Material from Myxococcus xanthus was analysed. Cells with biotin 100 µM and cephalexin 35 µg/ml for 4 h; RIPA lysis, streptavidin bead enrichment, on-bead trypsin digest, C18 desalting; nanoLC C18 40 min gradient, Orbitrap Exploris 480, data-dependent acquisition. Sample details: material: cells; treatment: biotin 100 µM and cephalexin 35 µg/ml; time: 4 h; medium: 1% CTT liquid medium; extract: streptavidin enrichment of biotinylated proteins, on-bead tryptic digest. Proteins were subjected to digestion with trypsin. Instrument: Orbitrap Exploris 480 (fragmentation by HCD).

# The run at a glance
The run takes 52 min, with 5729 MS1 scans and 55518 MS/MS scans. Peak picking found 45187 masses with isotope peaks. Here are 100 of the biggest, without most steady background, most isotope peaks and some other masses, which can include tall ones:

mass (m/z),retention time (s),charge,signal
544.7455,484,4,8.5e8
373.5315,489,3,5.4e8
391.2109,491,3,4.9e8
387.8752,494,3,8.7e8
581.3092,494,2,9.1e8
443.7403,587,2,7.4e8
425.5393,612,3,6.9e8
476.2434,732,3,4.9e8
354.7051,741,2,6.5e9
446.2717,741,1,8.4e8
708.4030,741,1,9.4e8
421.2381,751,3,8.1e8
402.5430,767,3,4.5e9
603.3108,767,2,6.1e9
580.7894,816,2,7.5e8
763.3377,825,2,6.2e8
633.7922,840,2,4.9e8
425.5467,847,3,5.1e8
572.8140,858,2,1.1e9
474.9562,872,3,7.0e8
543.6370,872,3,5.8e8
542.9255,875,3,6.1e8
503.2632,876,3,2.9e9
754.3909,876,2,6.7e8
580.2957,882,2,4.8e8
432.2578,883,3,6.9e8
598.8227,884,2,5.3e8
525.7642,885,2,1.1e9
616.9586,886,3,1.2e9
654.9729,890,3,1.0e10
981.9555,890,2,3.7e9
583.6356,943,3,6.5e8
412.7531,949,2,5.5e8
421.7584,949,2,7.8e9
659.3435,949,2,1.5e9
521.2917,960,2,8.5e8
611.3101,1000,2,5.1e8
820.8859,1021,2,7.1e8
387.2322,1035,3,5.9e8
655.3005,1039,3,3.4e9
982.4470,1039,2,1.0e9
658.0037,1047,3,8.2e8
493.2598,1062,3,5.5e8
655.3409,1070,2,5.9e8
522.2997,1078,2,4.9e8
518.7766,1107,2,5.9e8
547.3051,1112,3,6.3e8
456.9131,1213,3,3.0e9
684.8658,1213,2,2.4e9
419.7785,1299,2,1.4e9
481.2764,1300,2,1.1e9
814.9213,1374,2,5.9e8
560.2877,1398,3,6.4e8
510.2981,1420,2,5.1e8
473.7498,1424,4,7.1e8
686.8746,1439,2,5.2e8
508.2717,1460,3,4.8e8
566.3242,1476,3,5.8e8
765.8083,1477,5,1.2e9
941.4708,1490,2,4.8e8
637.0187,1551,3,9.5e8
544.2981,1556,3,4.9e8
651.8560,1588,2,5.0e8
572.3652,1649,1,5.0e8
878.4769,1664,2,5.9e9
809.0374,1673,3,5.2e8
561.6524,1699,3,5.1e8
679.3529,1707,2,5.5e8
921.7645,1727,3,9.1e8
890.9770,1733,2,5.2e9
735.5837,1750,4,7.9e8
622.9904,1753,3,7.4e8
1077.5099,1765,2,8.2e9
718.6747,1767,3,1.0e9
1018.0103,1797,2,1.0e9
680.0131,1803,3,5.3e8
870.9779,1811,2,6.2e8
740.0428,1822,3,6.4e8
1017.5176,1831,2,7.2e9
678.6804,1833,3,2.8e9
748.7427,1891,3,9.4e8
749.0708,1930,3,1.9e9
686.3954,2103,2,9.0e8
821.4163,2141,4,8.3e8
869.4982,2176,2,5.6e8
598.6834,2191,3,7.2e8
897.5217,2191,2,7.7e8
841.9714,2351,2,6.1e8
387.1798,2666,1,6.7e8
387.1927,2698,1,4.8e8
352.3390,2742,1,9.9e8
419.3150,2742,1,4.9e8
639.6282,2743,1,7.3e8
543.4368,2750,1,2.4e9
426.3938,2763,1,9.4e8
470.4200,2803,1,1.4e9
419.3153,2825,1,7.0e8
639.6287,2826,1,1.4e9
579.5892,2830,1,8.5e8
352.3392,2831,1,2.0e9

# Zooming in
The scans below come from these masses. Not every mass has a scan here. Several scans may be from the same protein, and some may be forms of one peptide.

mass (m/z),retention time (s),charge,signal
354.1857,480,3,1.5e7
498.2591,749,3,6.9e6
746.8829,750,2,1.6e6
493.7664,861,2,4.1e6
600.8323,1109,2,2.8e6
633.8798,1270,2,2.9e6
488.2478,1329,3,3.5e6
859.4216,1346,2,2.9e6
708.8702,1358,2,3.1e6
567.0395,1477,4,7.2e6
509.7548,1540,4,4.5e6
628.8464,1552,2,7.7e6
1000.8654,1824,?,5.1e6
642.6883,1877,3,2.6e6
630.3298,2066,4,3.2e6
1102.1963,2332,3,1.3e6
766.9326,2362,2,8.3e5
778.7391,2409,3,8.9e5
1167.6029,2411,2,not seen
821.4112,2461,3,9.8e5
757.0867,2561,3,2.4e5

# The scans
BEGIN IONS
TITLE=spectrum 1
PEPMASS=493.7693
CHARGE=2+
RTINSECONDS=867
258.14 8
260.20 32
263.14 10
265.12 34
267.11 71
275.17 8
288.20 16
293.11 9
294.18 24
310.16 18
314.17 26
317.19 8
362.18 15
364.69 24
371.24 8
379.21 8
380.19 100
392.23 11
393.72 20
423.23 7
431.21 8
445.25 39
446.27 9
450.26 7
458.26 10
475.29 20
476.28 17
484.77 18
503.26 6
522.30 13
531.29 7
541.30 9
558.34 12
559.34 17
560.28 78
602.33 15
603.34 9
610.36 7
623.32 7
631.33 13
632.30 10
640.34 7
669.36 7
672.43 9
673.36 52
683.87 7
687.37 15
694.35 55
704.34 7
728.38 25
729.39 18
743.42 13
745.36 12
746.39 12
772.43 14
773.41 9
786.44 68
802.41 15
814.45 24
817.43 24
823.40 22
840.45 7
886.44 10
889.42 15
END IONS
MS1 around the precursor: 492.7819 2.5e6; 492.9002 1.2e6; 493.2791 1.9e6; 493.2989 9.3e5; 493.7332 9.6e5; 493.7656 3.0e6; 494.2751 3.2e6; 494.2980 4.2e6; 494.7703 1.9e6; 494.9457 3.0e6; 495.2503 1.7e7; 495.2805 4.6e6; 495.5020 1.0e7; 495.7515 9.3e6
Rank 1: AELLDGAAAR - strong
From: Glycine oxidase ThiO (BHS09_20830, A0AAE6KTJ2)
Ion assignments:
| m/z | ion |
|---|---|
| 314.17 | b3 |
| 317.19 | y3 |
| 393.72 | y8²⁺ |
| 445.25 | y5 |
| 458.26 | y9²⁺ |
| 484.77 | p-H2O²⁺ |
| 560.28 | y6 |
| 673.36 | y7 |
| 786.44 | y8 |

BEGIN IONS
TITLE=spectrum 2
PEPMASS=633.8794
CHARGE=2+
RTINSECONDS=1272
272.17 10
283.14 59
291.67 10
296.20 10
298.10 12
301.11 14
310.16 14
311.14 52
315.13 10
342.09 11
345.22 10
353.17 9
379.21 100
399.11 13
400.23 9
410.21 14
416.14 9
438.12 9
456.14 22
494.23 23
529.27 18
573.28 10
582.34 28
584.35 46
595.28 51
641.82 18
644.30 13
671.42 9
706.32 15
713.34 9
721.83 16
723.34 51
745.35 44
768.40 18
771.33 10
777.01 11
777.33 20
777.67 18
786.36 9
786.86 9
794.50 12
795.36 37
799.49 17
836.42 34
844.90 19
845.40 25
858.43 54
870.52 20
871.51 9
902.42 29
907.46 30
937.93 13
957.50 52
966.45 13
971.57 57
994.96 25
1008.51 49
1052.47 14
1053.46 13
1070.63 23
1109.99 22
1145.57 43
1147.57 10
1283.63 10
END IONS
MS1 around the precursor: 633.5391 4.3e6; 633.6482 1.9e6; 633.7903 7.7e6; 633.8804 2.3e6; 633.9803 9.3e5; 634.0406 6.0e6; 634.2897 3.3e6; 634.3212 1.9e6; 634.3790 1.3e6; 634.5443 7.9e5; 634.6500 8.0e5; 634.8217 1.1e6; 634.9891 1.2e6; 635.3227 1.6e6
Rank 1: VPVTAQQVVGLR - strong
From: Flagellar motor switch protein FliM (BHS09_11735, A0AAE6KRT2)
Ion assignments:
| m/z | ion |
|---|---|
| 296.20 | b3 |
| 345.22 | y3 |
| 584.35 | y11²⁺ |
| 671.42 | y6 |
| 799.49 | y7 |
| 870.52 | y8 |
| 971.57 | y9 |
| 1070.63 | y10 |
Looks chimeric with: FYVLTDEGAPR/2 at m/z 634.32, with y2 272.17, b2 311.14, y4 400.23, b3 410.21, y5 529.27, y6 644.30, y7 745.35, y8 858.43, y9 957.50

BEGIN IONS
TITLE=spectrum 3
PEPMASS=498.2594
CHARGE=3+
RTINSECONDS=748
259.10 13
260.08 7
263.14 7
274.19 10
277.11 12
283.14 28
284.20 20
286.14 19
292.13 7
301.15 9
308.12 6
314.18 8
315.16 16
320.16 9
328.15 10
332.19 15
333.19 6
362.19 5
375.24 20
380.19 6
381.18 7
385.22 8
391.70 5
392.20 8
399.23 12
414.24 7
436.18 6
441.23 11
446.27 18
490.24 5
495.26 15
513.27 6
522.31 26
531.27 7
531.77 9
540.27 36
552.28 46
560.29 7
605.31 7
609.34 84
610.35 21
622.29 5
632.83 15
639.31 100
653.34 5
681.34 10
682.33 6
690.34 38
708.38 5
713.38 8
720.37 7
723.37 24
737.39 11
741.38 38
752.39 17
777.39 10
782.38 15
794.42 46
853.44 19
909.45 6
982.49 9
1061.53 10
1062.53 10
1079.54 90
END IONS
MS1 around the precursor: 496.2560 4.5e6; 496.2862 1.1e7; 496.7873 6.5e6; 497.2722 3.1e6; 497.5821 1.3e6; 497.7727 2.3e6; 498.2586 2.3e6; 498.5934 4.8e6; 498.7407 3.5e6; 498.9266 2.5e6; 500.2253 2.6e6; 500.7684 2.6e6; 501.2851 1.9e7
Rank 1: LDGKPETLSGYQGK - very strong
From: Glutathione peroxidase (MXAN_2389, Q1D9R4)
Ion assignments:
| m/z | ion |
|---|---|
| 286.14 | b3 |
| 292.13 | YQ internal |
| 301.15 | DGK internal |
| 308.12 | SGY internal |
| 314.18 | y3-H2O |
| 315.16 | y3-NH3 |
| 320.16 | y6²⁺ |
| 328.15 | PET internal |
| 332.19 | y3 |
| 362.19 | b7-H2O²⁺ |
| 414.24 | b4 |
| 436.18 | SGYQ internal |
| 495.26 | y4 |
| 531.27 | y10-H2O²⁺ |
| 531.77 | y10-H2O²⁺+i |
| 540.27 | y10²⁺ |
| 552.28 | y5 |
| 632.83 | y12²⁺ |
| 639.31 | y6 |
| 681.34 | y13-H2O²⁺ |
| 690.34 | y13²⁺ |
| 713.38 | a7 |
| 723.37 | b7-H2O |
| 741.38 | b7 |
| 752.39 | y7 |
| 853.44 | y8 |
| 982.49 | y9 |
| 1061.53 | y10-H2O |
| 1062.53 | y10-H2O+i |
| 1079.54 | y10 |
Looks chimeric with: SDGQSFTVR/2 at m/z 498.74, with y2 274.19, y3 375.24, y4 522.31, y5 609.34, y6 737.39, y7 794.42, y8 909.45

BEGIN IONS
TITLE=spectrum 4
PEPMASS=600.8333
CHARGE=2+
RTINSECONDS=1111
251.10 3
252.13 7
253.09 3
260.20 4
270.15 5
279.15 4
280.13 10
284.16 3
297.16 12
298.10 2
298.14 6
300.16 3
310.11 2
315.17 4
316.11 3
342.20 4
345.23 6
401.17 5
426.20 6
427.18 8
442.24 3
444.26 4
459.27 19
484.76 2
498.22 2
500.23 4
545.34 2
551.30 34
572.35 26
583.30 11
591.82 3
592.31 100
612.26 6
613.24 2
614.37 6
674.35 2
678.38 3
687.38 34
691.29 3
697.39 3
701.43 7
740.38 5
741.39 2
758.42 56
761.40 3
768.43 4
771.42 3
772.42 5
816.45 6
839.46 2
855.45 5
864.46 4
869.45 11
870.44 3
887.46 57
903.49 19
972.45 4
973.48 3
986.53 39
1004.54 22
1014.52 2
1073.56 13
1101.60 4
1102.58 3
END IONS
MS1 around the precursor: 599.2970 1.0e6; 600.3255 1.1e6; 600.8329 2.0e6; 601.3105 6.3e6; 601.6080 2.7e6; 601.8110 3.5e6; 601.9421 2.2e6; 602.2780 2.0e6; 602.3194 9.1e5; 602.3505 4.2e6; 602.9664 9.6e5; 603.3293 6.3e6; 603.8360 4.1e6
Rank 1: VPTSDVGSVLAR - very strong
From: Alpha-2-macroglobulin (MXAN_0585, Q1DES0)
Ion assignments:
| m/z | ion |
|---|---|
| 401.17 | PTSD internal |
| 500.23 | b5 |
| 545.34 | y5 |
| 551.30 | y11²⁺ |
| 591.82 | p-H2O²⁺ |
| 701.43 | y7 |
| 816.45 | y8 |
| 903.49 | y9 |
| 986.53 | y10-H2O |
| 1004.54 | y10 |
| 1101.60 | y11 |

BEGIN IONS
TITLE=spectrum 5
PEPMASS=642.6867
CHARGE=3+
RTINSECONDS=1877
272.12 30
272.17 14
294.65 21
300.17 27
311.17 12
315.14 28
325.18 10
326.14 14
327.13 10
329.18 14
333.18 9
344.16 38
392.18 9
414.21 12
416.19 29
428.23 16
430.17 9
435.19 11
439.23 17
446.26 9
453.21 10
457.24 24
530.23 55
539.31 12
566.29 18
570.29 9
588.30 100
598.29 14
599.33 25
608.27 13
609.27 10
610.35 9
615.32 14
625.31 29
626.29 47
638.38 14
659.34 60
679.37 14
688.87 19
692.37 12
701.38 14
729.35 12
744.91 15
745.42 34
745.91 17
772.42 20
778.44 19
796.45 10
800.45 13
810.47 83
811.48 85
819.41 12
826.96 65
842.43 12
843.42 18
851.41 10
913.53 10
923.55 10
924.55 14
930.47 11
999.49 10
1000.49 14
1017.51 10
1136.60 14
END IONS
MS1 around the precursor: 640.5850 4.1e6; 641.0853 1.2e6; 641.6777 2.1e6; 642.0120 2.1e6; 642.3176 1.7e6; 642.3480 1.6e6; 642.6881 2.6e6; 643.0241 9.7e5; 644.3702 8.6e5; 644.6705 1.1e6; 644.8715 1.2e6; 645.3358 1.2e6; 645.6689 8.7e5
Rank 1: VPNLTLASLSGTLAPGDTAK - strong
From: Alpha-2-macroglobulin (MXAN_0585, Q1DES0)
Ion assignments:
| m/z | ion |
|---|---|
| 294.65 | y6²⁺ |
| 311.17 | b3 |
| 325.18 | PNL internal |
| 329.18 | NLT internal |
| 428.23 | y9-H2O²⁺ |
| 457.24 | y10-NH3²⁺ |
| 570.29 | y6-H2O |
| 588.30 | y6 |
| 610.35 | PNLTLA internal |
| 638.38 | b6 |
| 659.34 | y7 |
| 692.37 | y15-H2O²⁺ |
| 701.38 | y15²⁺ |
| 772.42 | y8 |
| 778.44 | b8-H2O |
| 796.45 | b8 |
| 930.47 | y10 |
| 999.49 | y11-H2O |
| 1000.49 | y11-NH3 |
| 1017.51 | y11 |
| 1136.60 | b12-H2O |
Looks chimeric with: DGVYLDVTHIPAPVLDAK/3 at m/z 641.68, with b3 272.12, y3 333.18, b4 435.19, y4 446.26, y9 923.55

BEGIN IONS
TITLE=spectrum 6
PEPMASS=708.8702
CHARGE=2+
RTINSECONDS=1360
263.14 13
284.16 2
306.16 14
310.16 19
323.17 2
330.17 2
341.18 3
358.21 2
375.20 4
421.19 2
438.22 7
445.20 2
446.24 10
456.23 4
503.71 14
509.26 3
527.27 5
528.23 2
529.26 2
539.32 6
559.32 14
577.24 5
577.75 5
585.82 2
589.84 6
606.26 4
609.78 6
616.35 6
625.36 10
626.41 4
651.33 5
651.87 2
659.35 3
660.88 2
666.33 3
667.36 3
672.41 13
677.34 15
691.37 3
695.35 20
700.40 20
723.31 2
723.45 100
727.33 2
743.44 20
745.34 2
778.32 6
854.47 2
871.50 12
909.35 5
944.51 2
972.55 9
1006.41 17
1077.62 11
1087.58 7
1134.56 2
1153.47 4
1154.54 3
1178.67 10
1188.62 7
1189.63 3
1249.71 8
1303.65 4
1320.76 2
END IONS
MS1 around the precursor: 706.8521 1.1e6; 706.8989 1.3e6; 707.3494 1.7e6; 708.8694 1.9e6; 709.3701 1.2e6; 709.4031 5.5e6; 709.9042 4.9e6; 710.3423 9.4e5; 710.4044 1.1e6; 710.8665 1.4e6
Rank 1: LDTDTQALLAEAR - very strong
From: Alpha-2-macroglobulin (MXAN_0585, Q1DES0)
Ion assignments:
| m/z | ion |
|---|---|
| 330.17 | b3 |
| 375.20 | y3 |
| 445.20 | b4 |
| 446.24 | y4 |
| 528.23 | b5-H2O |
| 559.32 | y5 |
| 585.82 | y11-H2O²⁺ |
| 672.41 | y6 |
| 727.33 | b7-H2O |
| 743.44 | y7 |
| 745.34 | b7 |
| 854.47 | y8-NH3 |
| 871.50 | y8 |
| 972.55 | y9 |
| 1087.58 | y10 |
| 1154.54 | b11-NH3 |
| 1188.62 | y11 |
| 1303.65 | y12 |

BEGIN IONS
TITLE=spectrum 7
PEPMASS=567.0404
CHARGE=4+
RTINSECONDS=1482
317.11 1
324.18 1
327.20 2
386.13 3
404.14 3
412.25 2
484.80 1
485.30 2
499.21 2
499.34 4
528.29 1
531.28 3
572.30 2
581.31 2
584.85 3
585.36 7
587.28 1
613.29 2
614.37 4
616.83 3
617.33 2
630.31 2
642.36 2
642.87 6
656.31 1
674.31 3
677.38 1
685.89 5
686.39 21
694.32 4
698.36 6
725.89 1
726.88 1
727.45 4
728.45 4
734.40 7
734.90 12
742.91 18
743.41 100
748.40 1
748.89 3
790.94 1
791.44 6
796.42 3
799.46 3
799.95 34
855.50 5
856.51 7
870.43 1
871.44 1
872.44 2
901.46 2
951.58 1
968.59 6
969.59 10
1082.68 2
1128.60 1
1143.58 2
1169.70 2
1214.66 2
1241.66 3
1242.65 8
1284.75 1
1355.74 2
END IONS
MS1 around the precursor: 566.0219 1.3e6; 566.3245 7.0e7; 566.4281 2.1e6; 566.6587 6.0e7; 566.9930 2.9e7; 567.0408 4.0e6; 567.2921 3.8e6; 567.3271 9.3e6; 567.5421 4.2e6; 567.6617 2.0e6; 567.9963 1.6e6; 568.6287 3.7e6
Rank 1: TKGDGQSPVYAFLSQHHPAPK - strong
From: Glutathione peroxidase (MXAN_2389, Q1D9R4)
Ion assignments:
| m/z | ion |
|---|---|
| 412.25 | y4 |
| 531.28 | y14³⁺ |
| 572.30 | y10-H2O²⁺ |
| 581.31 | y10²⁺ |
| 587.28 | b6 |
| 616.83 | y11²⁺ |
| 656.31 | b7-H2O |
| 674.31 | b7 |
| 686.39 | y6 |
| 698.36 | y12²⁺ |
| 796.42 | y14²⁺ |
| 870.43 | b9 |
| 871.44 | b9+i |
| 901.46 | y8 |
| 1214.66 | y11-H2O |
Looks chimeric with: VLNSDSILQIDRVPK/3 at m/z 566.32, with b3 327.20, y4 499.34, y5 614.37, y6 727.45, y7 855.50, y8 968.59

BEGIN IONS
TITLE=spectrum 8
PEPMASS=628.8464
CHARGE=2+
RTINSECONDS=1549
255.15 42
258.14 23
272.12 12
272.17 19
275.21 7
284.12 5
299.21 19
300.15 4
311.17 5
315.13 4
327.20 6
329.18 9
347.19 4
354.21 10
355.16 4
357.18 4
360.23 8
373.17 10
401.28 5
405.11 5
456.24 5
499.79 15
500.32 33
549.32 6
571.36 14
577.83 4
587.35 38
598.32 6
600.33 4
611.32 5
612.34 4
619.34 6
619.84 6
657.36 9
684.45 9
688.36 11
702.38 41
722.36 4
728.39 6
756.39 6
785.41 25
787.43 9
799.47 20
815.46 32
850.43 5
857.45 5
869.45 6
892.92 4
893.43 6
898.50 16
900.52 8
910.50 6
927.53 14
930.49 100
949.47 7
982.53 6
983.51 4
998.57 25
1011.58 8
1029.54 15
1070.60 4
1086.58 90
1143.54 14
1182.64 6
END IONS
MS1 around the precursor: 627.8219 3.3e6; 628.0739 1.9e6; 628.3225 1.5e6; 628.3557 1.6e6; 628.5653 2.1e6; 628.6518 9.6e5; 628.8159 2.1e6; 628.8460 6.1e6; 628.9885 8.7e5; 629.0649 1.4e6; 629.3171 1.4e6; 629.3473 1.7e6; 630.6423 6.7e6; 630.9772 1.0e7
Rank 1: AVGVDLDGELLR - very strong
From: Glycine oxidase ThiO (BHS09_20830, A0AAE6KTJ2)
Ion assignments:
| m/z | ion |
|---|---|
| 272.12 | GVD internal |
| 299.21 | a4 |
| 300.15 | GEL internal |
| 327.20 | b4 |
| 401.28 | y3 |
| 587.35 | y5 |
| 619.84 | p-H2O²⁺ |
| 702.38 | y6 |
| 815.46 | y7 |
| 930.49 | y8 |
| 1086.58 | y10 |
Looks chimeric with: VFLLGAGPGVAEK/2 at m/z 629.37, with y3 347.19, y7 657.36, y8 728.39, y9 785.41, y10 898.50, y11 1011.58

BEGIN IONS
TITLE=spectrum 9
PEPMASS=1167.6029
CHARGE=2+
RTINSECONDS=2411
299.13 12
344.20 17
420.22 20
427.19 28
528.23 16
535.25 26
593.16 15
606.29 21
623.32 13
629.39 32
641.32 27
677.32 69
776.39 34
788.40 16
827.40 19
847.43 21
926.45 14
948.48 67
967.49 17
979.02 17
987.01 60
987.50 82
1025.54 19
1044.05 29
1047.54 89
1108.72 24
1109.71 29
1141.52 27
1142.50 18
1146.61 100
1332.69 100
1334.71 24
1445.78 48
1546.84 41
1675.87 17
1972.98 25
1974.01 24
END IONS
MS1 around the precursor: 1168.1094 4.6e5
Rank 1: FTLPSNQTLWVVTAVAADTSGR - very strong
From: Alpha-2-macroglobulin (MXAN_0585, Q1DES0)
Ion assignments:
| m/z | ion |
|---|---|
| 344.20 | b3-H2O |
| 420.22 | y4 |
| 427.19 | PSNQ internal |
| 535.25 | y5 |
| 606.29 | y6 |
| 641.32 | PSNQTL internal |
| 677.32 | y7 |
| 776.39 | y8 |
| 788.40 | b7 |
| 847.43 | y9 |
| 948.48 | y10 |
| 987.01 | y19²⁺ |
| 987.50 | y19²⁺+i |
| 1047.54 | y11 |
| 1146.61 | y12 |
| 1332.69 | y13 |
| 1445.78 | y14 |
| 1546.84 | y15 |
| 1972.98 | y19 |

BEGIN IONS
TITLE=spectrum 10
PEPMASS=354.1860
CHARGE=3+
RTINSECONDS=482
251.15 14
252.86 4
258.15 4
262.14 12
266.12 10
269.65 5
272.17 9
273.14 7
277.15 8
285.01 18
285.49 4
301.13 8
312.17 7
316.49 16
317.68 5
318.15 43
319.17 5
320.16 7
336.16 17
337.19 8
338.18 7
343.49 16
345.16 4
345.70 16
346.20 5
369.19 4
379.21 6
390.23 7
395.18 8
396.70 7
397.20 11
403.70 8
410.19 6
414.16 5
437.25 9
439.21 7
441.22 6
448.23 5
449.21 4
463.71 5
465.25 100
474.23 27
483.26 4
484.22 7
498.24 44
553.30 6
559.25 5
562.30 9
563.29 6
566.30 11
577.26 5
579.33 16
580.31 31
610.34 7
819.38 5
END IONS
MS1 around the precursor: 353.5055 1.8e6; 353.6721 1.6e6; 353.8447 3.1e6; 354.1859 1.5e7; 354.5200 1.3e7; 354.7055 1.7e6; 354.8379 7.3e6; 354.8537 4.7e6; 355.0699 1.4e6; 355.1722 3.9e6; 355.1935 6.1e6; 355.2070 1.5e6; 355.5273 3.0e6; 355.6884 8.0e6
Rank 1: LHQEYKDK - very strong
From: Glutathione peroxidase (MXAN_2389, Q1D9R4)
Ion assignments:
| m/z | ion |
|---|---|
| 251.15 | b2 |
| 262.14 | y2 |
| 277.15 | y4²⁺ |
| 316.49 | y7³⁺ |
| 336.16 | b5²⁺ |
| 379.21 | b3 |
| 390.23 | y3 |
| 396.70 | y6-H2O²⁺ |
| 397.20 | y6-NH3²⁺ |
| 449.21 | b7-NH3²⁺ |
| 474.23 | y7²⁺ |
| 553.30 | y4 |

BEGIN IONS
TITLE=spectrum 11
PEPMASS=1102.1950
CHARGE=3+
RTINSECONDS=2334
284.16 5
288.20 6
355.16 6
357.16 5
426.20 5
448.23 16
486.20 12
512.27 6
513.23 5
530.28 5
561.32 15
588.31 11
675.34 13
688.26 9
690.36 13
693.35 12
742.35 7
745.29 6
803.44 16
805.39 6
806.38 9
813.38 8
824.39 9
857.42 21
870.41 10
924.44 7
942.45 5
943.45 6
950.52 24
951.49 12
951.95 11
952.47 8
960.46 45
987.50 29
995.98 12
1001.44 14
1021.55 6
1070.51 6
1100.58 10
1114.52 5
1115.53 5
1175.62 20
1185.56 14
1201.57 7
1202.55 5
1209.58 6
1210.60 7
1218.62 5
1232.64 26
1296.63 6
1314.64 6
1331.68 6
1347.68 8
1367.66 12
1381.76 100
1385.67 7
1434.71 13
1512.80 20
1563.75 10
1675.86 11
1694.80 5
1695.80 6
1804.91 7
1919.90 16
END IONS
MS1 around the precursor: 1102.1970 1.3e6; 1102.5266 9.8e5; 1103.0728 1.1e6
Rank 1: SIPGAEASSAAAGMLAPQMESDGPGAFLELC[Carbamidomethyl]LR - very strong
From: Glycine oxidase ThiO (BHS09_20830, A0AAE6KTJ2)
Ion assignments:
| m/z | ion |
|---|---|
| 288.20 | y2 |
| 355.16 | PGAE internal |
| 357.16 | PQM internal |
| 426.20 | PGAEA internal |
| 448.23 | y3 |
| 486.20 | PQME internal |
| 513.23 | PGAEAS internal |
| 561.32 | y4 |
| 588.31 | y10²⁺ |
| 688.26 | PQMESD internal |
| 690.36 | y5 |
| 803.44 | y6 |
| 924.44 | b11-H2O |
| 942.45 | b11 |
| 943.45 | b11+i |
| 950.52 | y7 |
| 951.95 | y17-NH3²⁺ |
| 960.46 | y17²⁺ |
| 995.98 | y18²⁺ |
| 1021.55 | y8 |
| 1070.51 | b13 |
| 1175.62 | y10 |
| 1201.57 | b14 |
| 1232.64 | y11 |
| 1296.63 | y25²⁺ |
| 1314.64 | b15 |
| 1347.68 | y12 |
| 1367.66 | b16-H2O |
| 1385.67 | b16 |
| 1434.71 | y13 |
| 1563.75 | y14 |
| 1694.80 | y15 |
| 1695.80 | y15+i |
| 1919.90 | y17 |
Looks chimeric with: TSIVEYMPALLPIEDADISK/2 at m/z 1103.07, with b5 530.28, b6 693.35, y9 987.50, y10 1100.58, y13 1381.76, y14 1512.80, y15 1675.86, y16 1804.91

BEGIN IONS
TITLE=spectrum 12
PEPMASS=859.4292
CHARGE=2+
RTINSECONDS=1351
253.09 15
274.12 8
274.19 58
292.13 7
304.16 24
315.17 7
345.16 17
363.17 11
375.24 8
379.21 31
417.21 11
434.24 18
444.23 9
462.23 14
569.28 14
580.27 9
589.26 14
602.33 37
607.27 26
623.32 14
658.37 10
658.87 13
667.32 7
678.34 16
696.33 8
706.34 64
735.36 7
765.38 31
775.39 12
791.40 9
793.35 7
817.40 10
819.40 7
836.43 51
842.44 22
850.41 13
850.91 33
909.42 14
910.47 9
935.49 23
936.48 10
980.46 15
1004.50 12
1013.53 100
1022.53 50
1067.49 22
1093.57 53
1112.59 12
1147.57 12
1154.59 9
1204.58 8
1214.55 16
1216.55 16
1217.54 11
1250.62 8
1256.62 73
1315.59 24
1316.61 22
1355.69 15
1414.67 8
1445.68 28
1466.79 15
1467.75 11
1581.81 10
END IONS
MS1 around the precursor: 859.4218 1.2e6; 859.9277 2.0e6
Rank 1: FGSAVYASVAYPTATGR - very strong
From: Alpha-2-macroglobulin (MXAN_0585, Q1DES0)
Ion assignments:
| m/z | ion |
|---|---|
| 274.12 | b3-H2O |
| 292.13 | b3 |
| 315.17 | GSAV internal |
| 345.16 | b4-H2O |
| 363.17 | b4 |
| 444.23 | b5-H2O |
| 462.23 | b5 |
| 602.33 | y6 |
| 678.34 | y13²⁺ |
| 696.33 | b7 |
| 765.38 | y7 |
| 819.40 | y8-NH3 |
| 836.43 | y8 |
| 850.91 | p-NH3²⁺ |
| 935.49 | y9 |
| 1004.50 | y10-H2O |
| 1022.53 | y10 |
| 1093.57 | y11 |
| 1256.62 | y12 |
| 1355.69 | y13 |

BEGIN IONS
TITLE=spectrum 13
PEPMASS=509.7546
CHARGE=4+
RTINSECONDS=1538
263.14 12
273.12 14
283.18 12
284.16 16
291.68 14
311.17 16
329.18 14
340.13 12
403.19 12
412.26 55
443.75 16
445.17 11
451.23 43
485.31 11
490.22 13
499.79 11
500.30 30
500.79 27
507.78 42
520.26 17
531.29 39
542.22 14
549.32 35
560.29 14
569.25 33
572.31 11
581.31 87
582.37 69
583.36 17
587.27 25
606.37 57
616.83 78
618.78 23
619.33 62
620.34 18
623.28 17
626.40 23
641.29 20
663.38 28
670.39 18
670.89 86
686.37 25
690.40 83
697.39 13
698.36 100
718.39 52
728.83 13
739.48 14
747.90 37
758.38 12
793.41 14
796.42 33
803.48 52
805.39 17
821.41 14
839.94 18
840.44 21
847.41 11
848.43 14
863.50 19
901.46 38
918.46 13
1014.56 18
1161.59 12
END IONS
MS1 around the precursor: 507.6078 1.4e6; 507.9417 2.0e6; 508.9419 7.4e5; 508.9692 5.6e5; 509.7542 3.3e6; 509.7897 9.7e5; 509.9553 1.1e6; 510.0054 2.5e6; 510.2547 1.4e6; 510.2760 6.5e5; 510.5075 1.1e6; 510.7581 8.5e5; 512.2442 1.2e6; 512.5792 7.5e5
Compared with scan 7, this peptide measures about 229.14 Da lighter. The peaks in common include scan 7's y4, y6, y8, y10²⁺, y11²⁺, y12²⁺, y14²⁺ and y14³⁺. Shifted by that mass: scan 7's b7 to 445.17 (b5 here), b9 to 641.29 (b7 here).
Rank 1: GDGQSPVYAFLSQHHPAPK - very strong
From: Glutathione peroxidase (MXAN_2389, Q1D9R4)
Ion assignments:
| m/z | ion |
|---|---|
| 263.14 | VY internal |
| 273.12 | GQS internal |
| 284.16 | SPV internal |
| 311.17 | LSQ-H2O internal |
| 329.18 | LSQ internal |
| 340.13 | b4-H2O |
| 412.26 | y4 |
| 445.17 | b5 |
| 451.23 | y8²⁺ |
| 490.22 | SQHH internal |
| 507.78 | y9²⁺ |
| 531.29 | y14³⁺ |
| 542.22 | b6 |
| 549.32 | y5 |
| 560.29 | y15³⁺ |
| 572.31 | y10-H2O²⁺ |
| 581.31 | y10²⁺ |
| 616.83 | y11²⁺ |
| 623.28 | b7-H2O |
| 641.29 | b7 |
| 686.37 | y6 |
| 698.36 | y12²⁺ |
| 747.90 | y13²⁺ |
| 796.42 | y14²⁺ |
| 839.94 | y15²⁺ |
| 840.44 | y15²⁺+i |
| 901.46 | y8 |
| 1014.56 | y9 |

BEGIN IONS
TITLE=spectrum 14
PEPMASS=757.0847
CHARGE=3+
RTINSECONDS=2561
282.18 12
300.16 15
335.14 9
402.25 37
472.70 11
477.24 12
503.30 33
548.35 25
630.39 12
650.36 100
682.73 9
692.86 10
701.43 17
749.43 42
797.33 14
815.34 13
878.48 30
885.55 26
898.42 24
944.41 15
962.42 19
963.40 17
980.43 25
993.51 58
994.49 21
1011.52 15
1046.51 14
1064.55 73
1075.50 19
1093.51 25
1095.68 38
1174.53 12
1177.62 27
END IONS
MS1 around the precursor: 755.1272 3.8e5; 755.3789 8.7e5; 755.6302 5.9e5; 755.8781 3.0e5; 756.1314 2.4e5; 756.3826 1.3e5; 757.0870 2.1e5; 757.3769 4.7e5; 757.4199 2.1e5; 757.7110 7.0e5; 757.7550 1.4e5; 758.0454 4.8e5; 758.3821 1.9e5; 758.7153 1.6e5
Rank 1: ALVQGAEGGDLYPLALAVLAAEK - strong
From: Alpha-2-macroglobulin (MXAN_0585, Q1DES0)
Ion assignments:
| m/z | ion |
|---|---|
| 548.35 | y11²⁺ |
| 630.39 | y6 |
| 701.43 | y7 |
| 885.55 | y9 |
| 898.42 | b10 |
| 993.51 | b11-H2O |
| 994.49 | b11-NH3 |
| 1011.52 | b11 |
| 1095.68 | y11 |
Looks chimeric with: EATSEVDTFLIADEVFTGLGR/3 at m/z 757.38, with y4 402.25, y5 503.30, y7 749.43, y8 878.48, b9 980.43, y10 1064.55, b10 1093.51, y11 1177.62

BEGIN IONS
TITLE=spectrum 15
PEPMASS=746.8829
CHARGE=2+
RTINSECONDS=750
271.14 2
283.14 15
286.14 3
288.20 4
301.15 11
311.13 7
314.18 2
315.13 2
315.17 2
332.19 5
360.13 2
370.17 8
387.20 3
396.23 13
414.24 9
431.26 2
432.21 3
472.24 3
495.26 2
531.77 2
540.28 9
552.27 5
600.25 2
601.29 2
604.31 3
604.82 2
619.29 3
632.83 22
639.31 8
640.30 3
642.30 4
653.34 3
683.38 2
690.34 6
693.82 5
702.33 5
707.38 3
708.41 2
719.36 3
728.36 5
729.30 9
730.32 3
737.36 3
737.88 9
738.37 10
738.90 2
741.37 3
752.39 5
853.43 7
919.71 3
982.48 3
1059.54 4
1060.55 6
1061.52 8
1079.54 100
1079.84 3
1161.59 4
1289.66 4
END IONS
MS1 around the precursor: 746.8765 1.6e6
The same neutral mass as scan 3, at another charge and at about the same time. The peaks in common include that scan's y6, y7, y8, y9, y10, y10²⁺, y12²⁺ and y13²⁺.
Rank 1: LDGKPETLSGYQGK - very strong
From: Glutathione peroxidase (MXAN_2389, Q1D9R4)
Ion assignments:
| m/z | ion |
|---|---|
| 286.14 | b3 |
| 301.15 | DGK internal |
| 314.18 | y3-H2O |
| 315.17 | y3-NH3 |
| 332.19 | y3 |
| 396.23 | b4-H2O |
| 414.24 | b4 |
| 495.26 | y4 |
| 540.28 | y10²⁺ |
| 552.27 | y5 |
| 604.31 | y11²⁺ |
| 632.83 | y12²⁺ |
| 639.31 | y6 |
| 690.34 | y13²⁺ |
| 737.88 | p-H2O²⁺ |
| 738.37 | p-NH3²⁺ |
| 741.37 | b7 |
| 752.39 | y7 |
| 853.43 | y8 |
| 982.48 | y9 |
| 1061.52 | y10-H2O |
| 1079.54 | y10 |
| 1161.59 | b11 |
| 1289.66 | b12 |

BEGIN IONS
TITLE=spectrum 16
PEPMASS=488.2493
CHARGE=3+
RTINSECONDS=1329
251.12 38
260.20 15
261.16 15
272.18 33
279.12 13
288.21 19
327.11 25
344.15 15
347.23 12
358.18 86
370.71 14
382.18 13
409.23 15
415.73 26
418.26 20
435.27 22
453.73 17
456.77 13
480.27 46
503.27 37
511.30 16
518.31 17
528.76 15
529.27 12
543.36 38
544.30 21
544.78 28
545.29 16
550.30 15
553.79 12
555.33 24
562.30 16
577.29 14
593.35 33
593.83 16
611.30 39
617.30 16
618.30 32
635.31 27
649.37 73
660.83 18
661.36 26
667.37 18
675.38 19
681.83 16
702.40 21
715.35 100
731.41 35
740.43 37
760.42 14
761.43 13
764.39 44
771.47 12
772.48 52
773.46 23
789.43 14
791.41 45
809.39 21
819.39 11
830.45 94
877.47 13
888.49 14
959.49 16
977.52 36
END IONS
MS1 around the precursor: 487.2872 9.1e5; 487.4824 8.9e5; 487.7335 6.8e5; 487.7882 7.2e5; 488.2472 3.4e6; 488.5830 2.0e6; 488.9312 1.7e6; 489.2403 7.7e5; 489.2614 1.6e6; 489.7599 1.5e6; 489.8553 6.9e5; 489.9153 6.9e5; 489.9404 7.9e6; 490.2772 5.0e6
Rank 1: AAVDEFGAFHGTLK - very strong
From: Alpha-2-macroglobulin (MXAN_0585, Q1DES0)
Ion assignments:
| m/z | ion |
|---|---|
| 260.20 | y2 |
| 415.73 | y8²⁺ |
| 418.26 | y4 |
| 544.78 | y10-H2O²⁺ |
| 553.79 | y10²⁺ |
| 555.33 | y5 |
| 611.30 | y11²⁺ |
| 660.83 | y12²⁺ |
| 702.40 | y6 |
| 830.45 | y8 |
| 977.52 | y9 |

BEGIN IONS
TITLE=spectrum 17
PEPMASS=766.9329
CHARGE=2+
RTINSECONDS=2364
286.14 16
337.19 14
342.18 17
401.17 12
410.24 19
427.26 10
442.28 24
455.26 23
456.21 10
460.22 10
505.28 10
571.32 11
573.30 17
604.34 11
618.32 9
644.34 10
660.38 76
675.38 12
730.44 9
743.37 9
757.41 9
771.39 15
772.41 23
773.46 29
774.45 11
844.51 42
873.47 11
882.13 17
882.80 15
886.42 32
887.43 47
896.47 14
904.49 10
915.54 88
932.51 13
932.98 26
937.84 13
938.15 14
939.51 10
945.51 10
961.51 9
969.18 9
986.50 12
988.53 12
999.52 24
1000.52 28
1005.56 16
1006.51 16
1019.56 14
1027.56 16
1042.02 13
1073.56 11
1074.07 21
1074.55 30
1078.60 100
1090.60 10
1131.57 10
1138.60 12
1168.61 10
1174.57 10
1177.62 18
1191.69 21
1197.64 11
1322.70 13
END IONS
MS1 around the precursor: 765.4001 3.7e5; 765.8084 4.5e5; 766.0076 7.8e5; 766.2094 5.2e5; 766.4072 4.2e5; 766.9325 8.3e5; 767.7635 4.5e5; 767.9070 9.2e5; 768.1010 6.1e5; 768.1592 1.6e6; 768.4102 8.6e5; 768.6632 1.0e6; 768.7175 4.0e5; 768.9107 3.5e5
Rank 1: GGLNLYAALPQFLR - strong
From: Alpha-2-macroglobulin (MXAN_0585, Q1DES0)
Ion assignments:
| m/z | ion |
|---|---|
| 342.18 | b4 |
| 410.24 | ALPQ internal |
| 427.26 | a5 |
| 455.26 | b5 |
| 618.32 | b6 |
| 660.38 | y5 |
| 743.37 | b8-NH3 |
| 773.46 | y6 |
| 844.51 | y7 |
| 873.47 | b9 |
| 915.54 | y8 |
| 1078.60 | y9 |
| 1191.69 | y10 |

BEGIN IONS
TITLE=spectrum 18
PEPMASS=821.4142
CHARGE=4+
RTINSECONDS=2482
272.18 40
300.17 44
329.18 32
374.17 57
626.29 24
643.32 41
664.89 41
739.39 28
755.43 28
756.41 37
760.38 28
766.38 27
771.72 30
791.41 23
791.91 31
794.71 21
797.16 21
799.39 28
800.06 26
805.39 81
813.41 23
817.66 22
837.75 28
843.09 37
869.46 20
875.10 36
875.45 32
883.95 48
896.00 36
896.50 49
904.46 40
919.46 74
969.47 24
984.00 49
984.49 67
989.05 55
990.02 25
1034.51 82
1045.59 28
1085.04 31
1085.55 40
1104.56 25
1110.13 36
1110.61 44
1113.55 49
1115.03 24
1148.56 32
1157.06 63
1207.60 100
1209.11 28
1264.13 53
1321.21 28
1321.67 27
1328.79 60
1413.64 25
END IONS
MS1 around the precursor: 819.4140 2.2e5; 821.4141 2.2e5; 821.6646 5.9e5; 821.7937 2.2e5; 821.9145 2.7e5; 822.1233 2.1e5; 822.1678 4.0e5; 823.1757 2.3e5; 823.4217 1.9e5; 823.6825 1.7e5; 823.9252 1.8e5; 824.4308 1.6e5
Rank 1: no peptide assigned

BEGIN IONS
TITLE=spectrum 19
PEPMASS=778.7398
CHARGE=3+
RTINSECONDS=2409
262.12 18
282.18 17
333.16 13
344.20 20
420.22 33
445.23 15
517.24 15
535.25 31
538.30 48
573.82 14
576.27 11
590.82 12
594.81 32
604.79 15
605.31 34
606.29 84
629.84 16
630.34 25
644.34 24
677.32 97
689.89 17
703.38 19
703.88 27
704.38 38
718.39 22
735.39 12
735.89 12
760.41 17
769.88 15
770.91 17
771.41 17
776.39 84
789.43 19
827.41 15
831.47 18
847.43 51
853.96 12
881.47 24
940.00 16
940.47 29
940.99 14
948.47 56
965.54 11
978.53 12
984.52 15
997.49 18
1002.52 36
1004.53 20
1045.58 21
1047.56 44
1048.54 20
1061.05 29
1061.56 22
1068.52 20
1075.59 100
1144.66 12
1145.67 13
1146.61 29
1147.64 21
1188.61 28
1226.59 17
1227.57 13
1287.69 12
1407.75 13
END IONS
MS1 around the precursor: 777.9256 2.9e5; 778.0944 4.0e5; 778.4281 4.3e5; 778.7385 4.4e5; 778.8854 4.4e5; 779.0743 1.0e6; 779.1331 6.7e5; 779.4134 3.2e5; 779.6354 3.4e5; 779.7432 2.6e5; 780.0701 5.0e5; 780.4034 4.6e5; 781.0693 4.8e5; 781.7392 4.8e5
Same neutral mass as scan 9, at another charge and at about the same time. The peaks in common include scan 9's y5, y6, y7, y8, y9, y10, y11 and y12.
Rank 1: FTLPSNQTLWVVTAVAADTSGR - strong
From: Alpha-2-macroglobulin (MXAN_0585, Q1DES0)
Ion assignments:
| m/z | ion |
|---|---|
| 344.20 | b3-H2O |
| 420.22 | y4 |
| 517.24 | y5-H2O |
| 535.25 | y5 |
| 573.82 | y12²⁺ |
| 606.29 | y6 |
| 677.32 | y7 |
| 776.39 | y8 |
| 847.43 | y9 |
| 948.47 | y10 |
| 984.52 | b9-H2O |
| 1002.52 | b9 |
| 1047.56 | y11 |
| 1146.61 | y12 |
| 1188.61 | b10 |
| 1287.69 | b11 |

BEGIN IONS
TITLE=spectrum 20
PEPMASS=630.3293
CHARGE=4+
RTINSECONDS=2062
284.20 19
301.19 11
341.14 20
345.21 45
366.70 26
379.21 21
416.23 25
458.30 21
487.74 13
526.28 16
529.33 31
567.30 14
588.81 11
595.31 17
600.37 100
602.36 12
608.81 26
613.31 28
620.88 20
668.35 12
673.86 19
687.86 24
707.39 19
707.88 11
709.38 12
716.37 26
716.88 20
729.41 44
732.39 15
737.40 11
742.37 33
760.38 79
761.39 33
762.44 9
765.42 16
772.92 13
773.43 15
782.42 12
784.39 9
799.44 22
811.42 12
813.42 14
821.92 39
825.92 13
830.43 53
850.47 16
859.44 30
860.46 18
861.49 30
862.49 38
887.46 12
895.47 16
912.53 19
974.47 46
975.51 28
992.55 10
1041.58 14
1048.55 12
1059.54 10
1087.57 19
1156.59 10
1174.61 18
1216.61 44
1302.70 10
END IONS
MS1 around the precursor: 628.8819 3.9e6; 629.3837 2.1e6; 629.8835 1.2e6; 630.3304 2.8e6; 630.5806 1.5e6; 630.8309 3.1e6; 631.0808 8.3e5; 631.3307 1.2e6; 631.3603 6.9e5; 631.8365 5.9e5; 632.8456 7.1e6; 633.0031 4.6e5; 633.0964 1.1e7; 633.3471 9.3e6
Rank 1: AGLHFSFVDLSKPENFEAAITPK - very strong
From: Cys/Met metabolism PLP-dependent enzyme (MXAN_2035, Q1DAQ9)
Ion assignments:
| m/z | ion |
|---|---|
| 341.14 | PEN internal |
| 345.21 | y3 |
| 379.21 | b4 |
| 458.30 | y4 |
| 487.74 | b9²⁺ |
| 526.28 | b5 |
| 529.33 | y5 |
| 595.31 | b6-H2O |
| 600.37 | y6 |
| 608.81 | y11²⁺ |
| 613.31 | b6 |
| 716.37 | y13²⁺ |
| 729.41 | y7 |
| 732.39 | a7 |
| 742.37 | b7-H2O |
| 760.38 | b7 |
| 772.92 | y14²⁺ |
| 773.43 | y14²⁺+i |
| 821.92 | b15²⁺ |
| 830.43 | y15²⁺ |
| 859.44 | b8 |
| 895.47 | b16²⁺ |
| 974.47 | b9 |
| 1087.57 | b10 |
| 1156.59 | b11-H2O |
| 1174.61 | b11 |
| 1216.61 | y11 |
| 1302.70 | b12 |

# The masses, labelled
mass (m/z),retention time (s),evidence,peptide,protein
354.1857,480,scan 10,LHQEYKDK,Glutathione peroxidase (Q1D9R4)
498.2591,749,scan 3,LDGKPETLSGYQGK,Glutathione peroxidase (Q1D9R4)
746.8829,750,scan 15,LDGKPETLSGYQGK,Glutathione peroxidase (Q1D9R4)
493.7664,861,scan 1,AELLDGAAAR,Glycine oxidase ThiO (A0AAE6KTJ2)
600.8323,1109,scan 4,VPTSDVGSVLAR,Alpha-2-macroglobulin (Q1DES0)
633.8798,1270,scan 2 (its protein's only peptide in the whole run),VPVTAQQVVGLR,Flagellar motor switch protein FliM (A0AAE6KRT2) (rests on one peptide)
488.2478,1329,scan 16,AAVDEFGAFHGTLK,Alpha-2-macroglobulin (Q1DES0)
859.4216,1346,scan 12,FGSAVYASVAYPTATGR,Alpha-2-macroglobulin (Q1DES0)
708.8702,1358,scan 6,LDTDTQALLAEAR,Alpha-2-macroglobulin (Q1DES0)
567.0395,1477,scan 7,TKGDGQSPVYAFLSQHHPAPK,Glutathione peroxidase (Q1D9R4)
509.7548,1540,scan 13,GDGQSPVYAFLSQHHPAPK,Glutathione peroxidase (Q1D9R4)
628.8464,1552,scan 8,AVGVDLDGELLR,Glycine oxidase ThiO (A0AAE6KTJ2)
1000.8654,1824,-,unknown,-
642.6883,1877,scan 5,VPNLTLASLSGTLAPGDTAK,Alpha-2-macroglobulin (Q1DES0)
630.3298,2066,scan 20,AGLHFSFVDLSKPENFEAAITPK,Cys/Met metabolism PLP-dependent enzyme (Q1DAQ9)
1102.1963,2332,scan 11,SIPGAEASSAAAGMLAPQMESDGPGAFLELC[Carbamidomethyl]LR,Glycine oxidase ThiO (A0AAE6KTJ2)
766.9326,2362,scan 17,GGLNLYAALPQFLR,Alpha-2-macroglobulin (Q1DES0)
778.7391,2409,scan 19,FTLPSNQTLWVVTAVAADTSGR,Alpha-2-macroglobulin (Q1DES0)
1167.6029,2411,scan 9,FTLPSNQTLWVVTAVAADTSGR,Alpha-2-macroglobulin (Q1DES0)
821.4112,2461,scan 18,unknown,-
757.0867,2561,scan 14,ALVQGAEGGDLYPLALAVLAAEK,Alpha-2-macroglobulin (Q1DES0)

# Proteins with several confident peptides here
- Scans 1, 8 and 11: 3 peptides of Glycine oxidase ThiO (BHS09_20830, A0AAE6KTJ2). These scans cover residues 35-67, 121-130 and 187-198 of its 372 residues.
- Scans 3, 7, 10, 13 and 15: 4 peptides of Glutathione peroxidase (MXAN_2389, Q1D9R4). These scans cover residues 50-63, 86-93 and 136-156 of its 196 residues.
- Scans 4, 5, 6, 9, 12, 14, 16, 17 and 19: 8 peptides of Alpha-2-macroglobulin (MXAN_0585, Q1DES0). These scans cover residues 353-366, 624-635, 665-684, 735-751, 900-921, 933-946, 1116-1128 and 1224-1246 of its 1572 residues.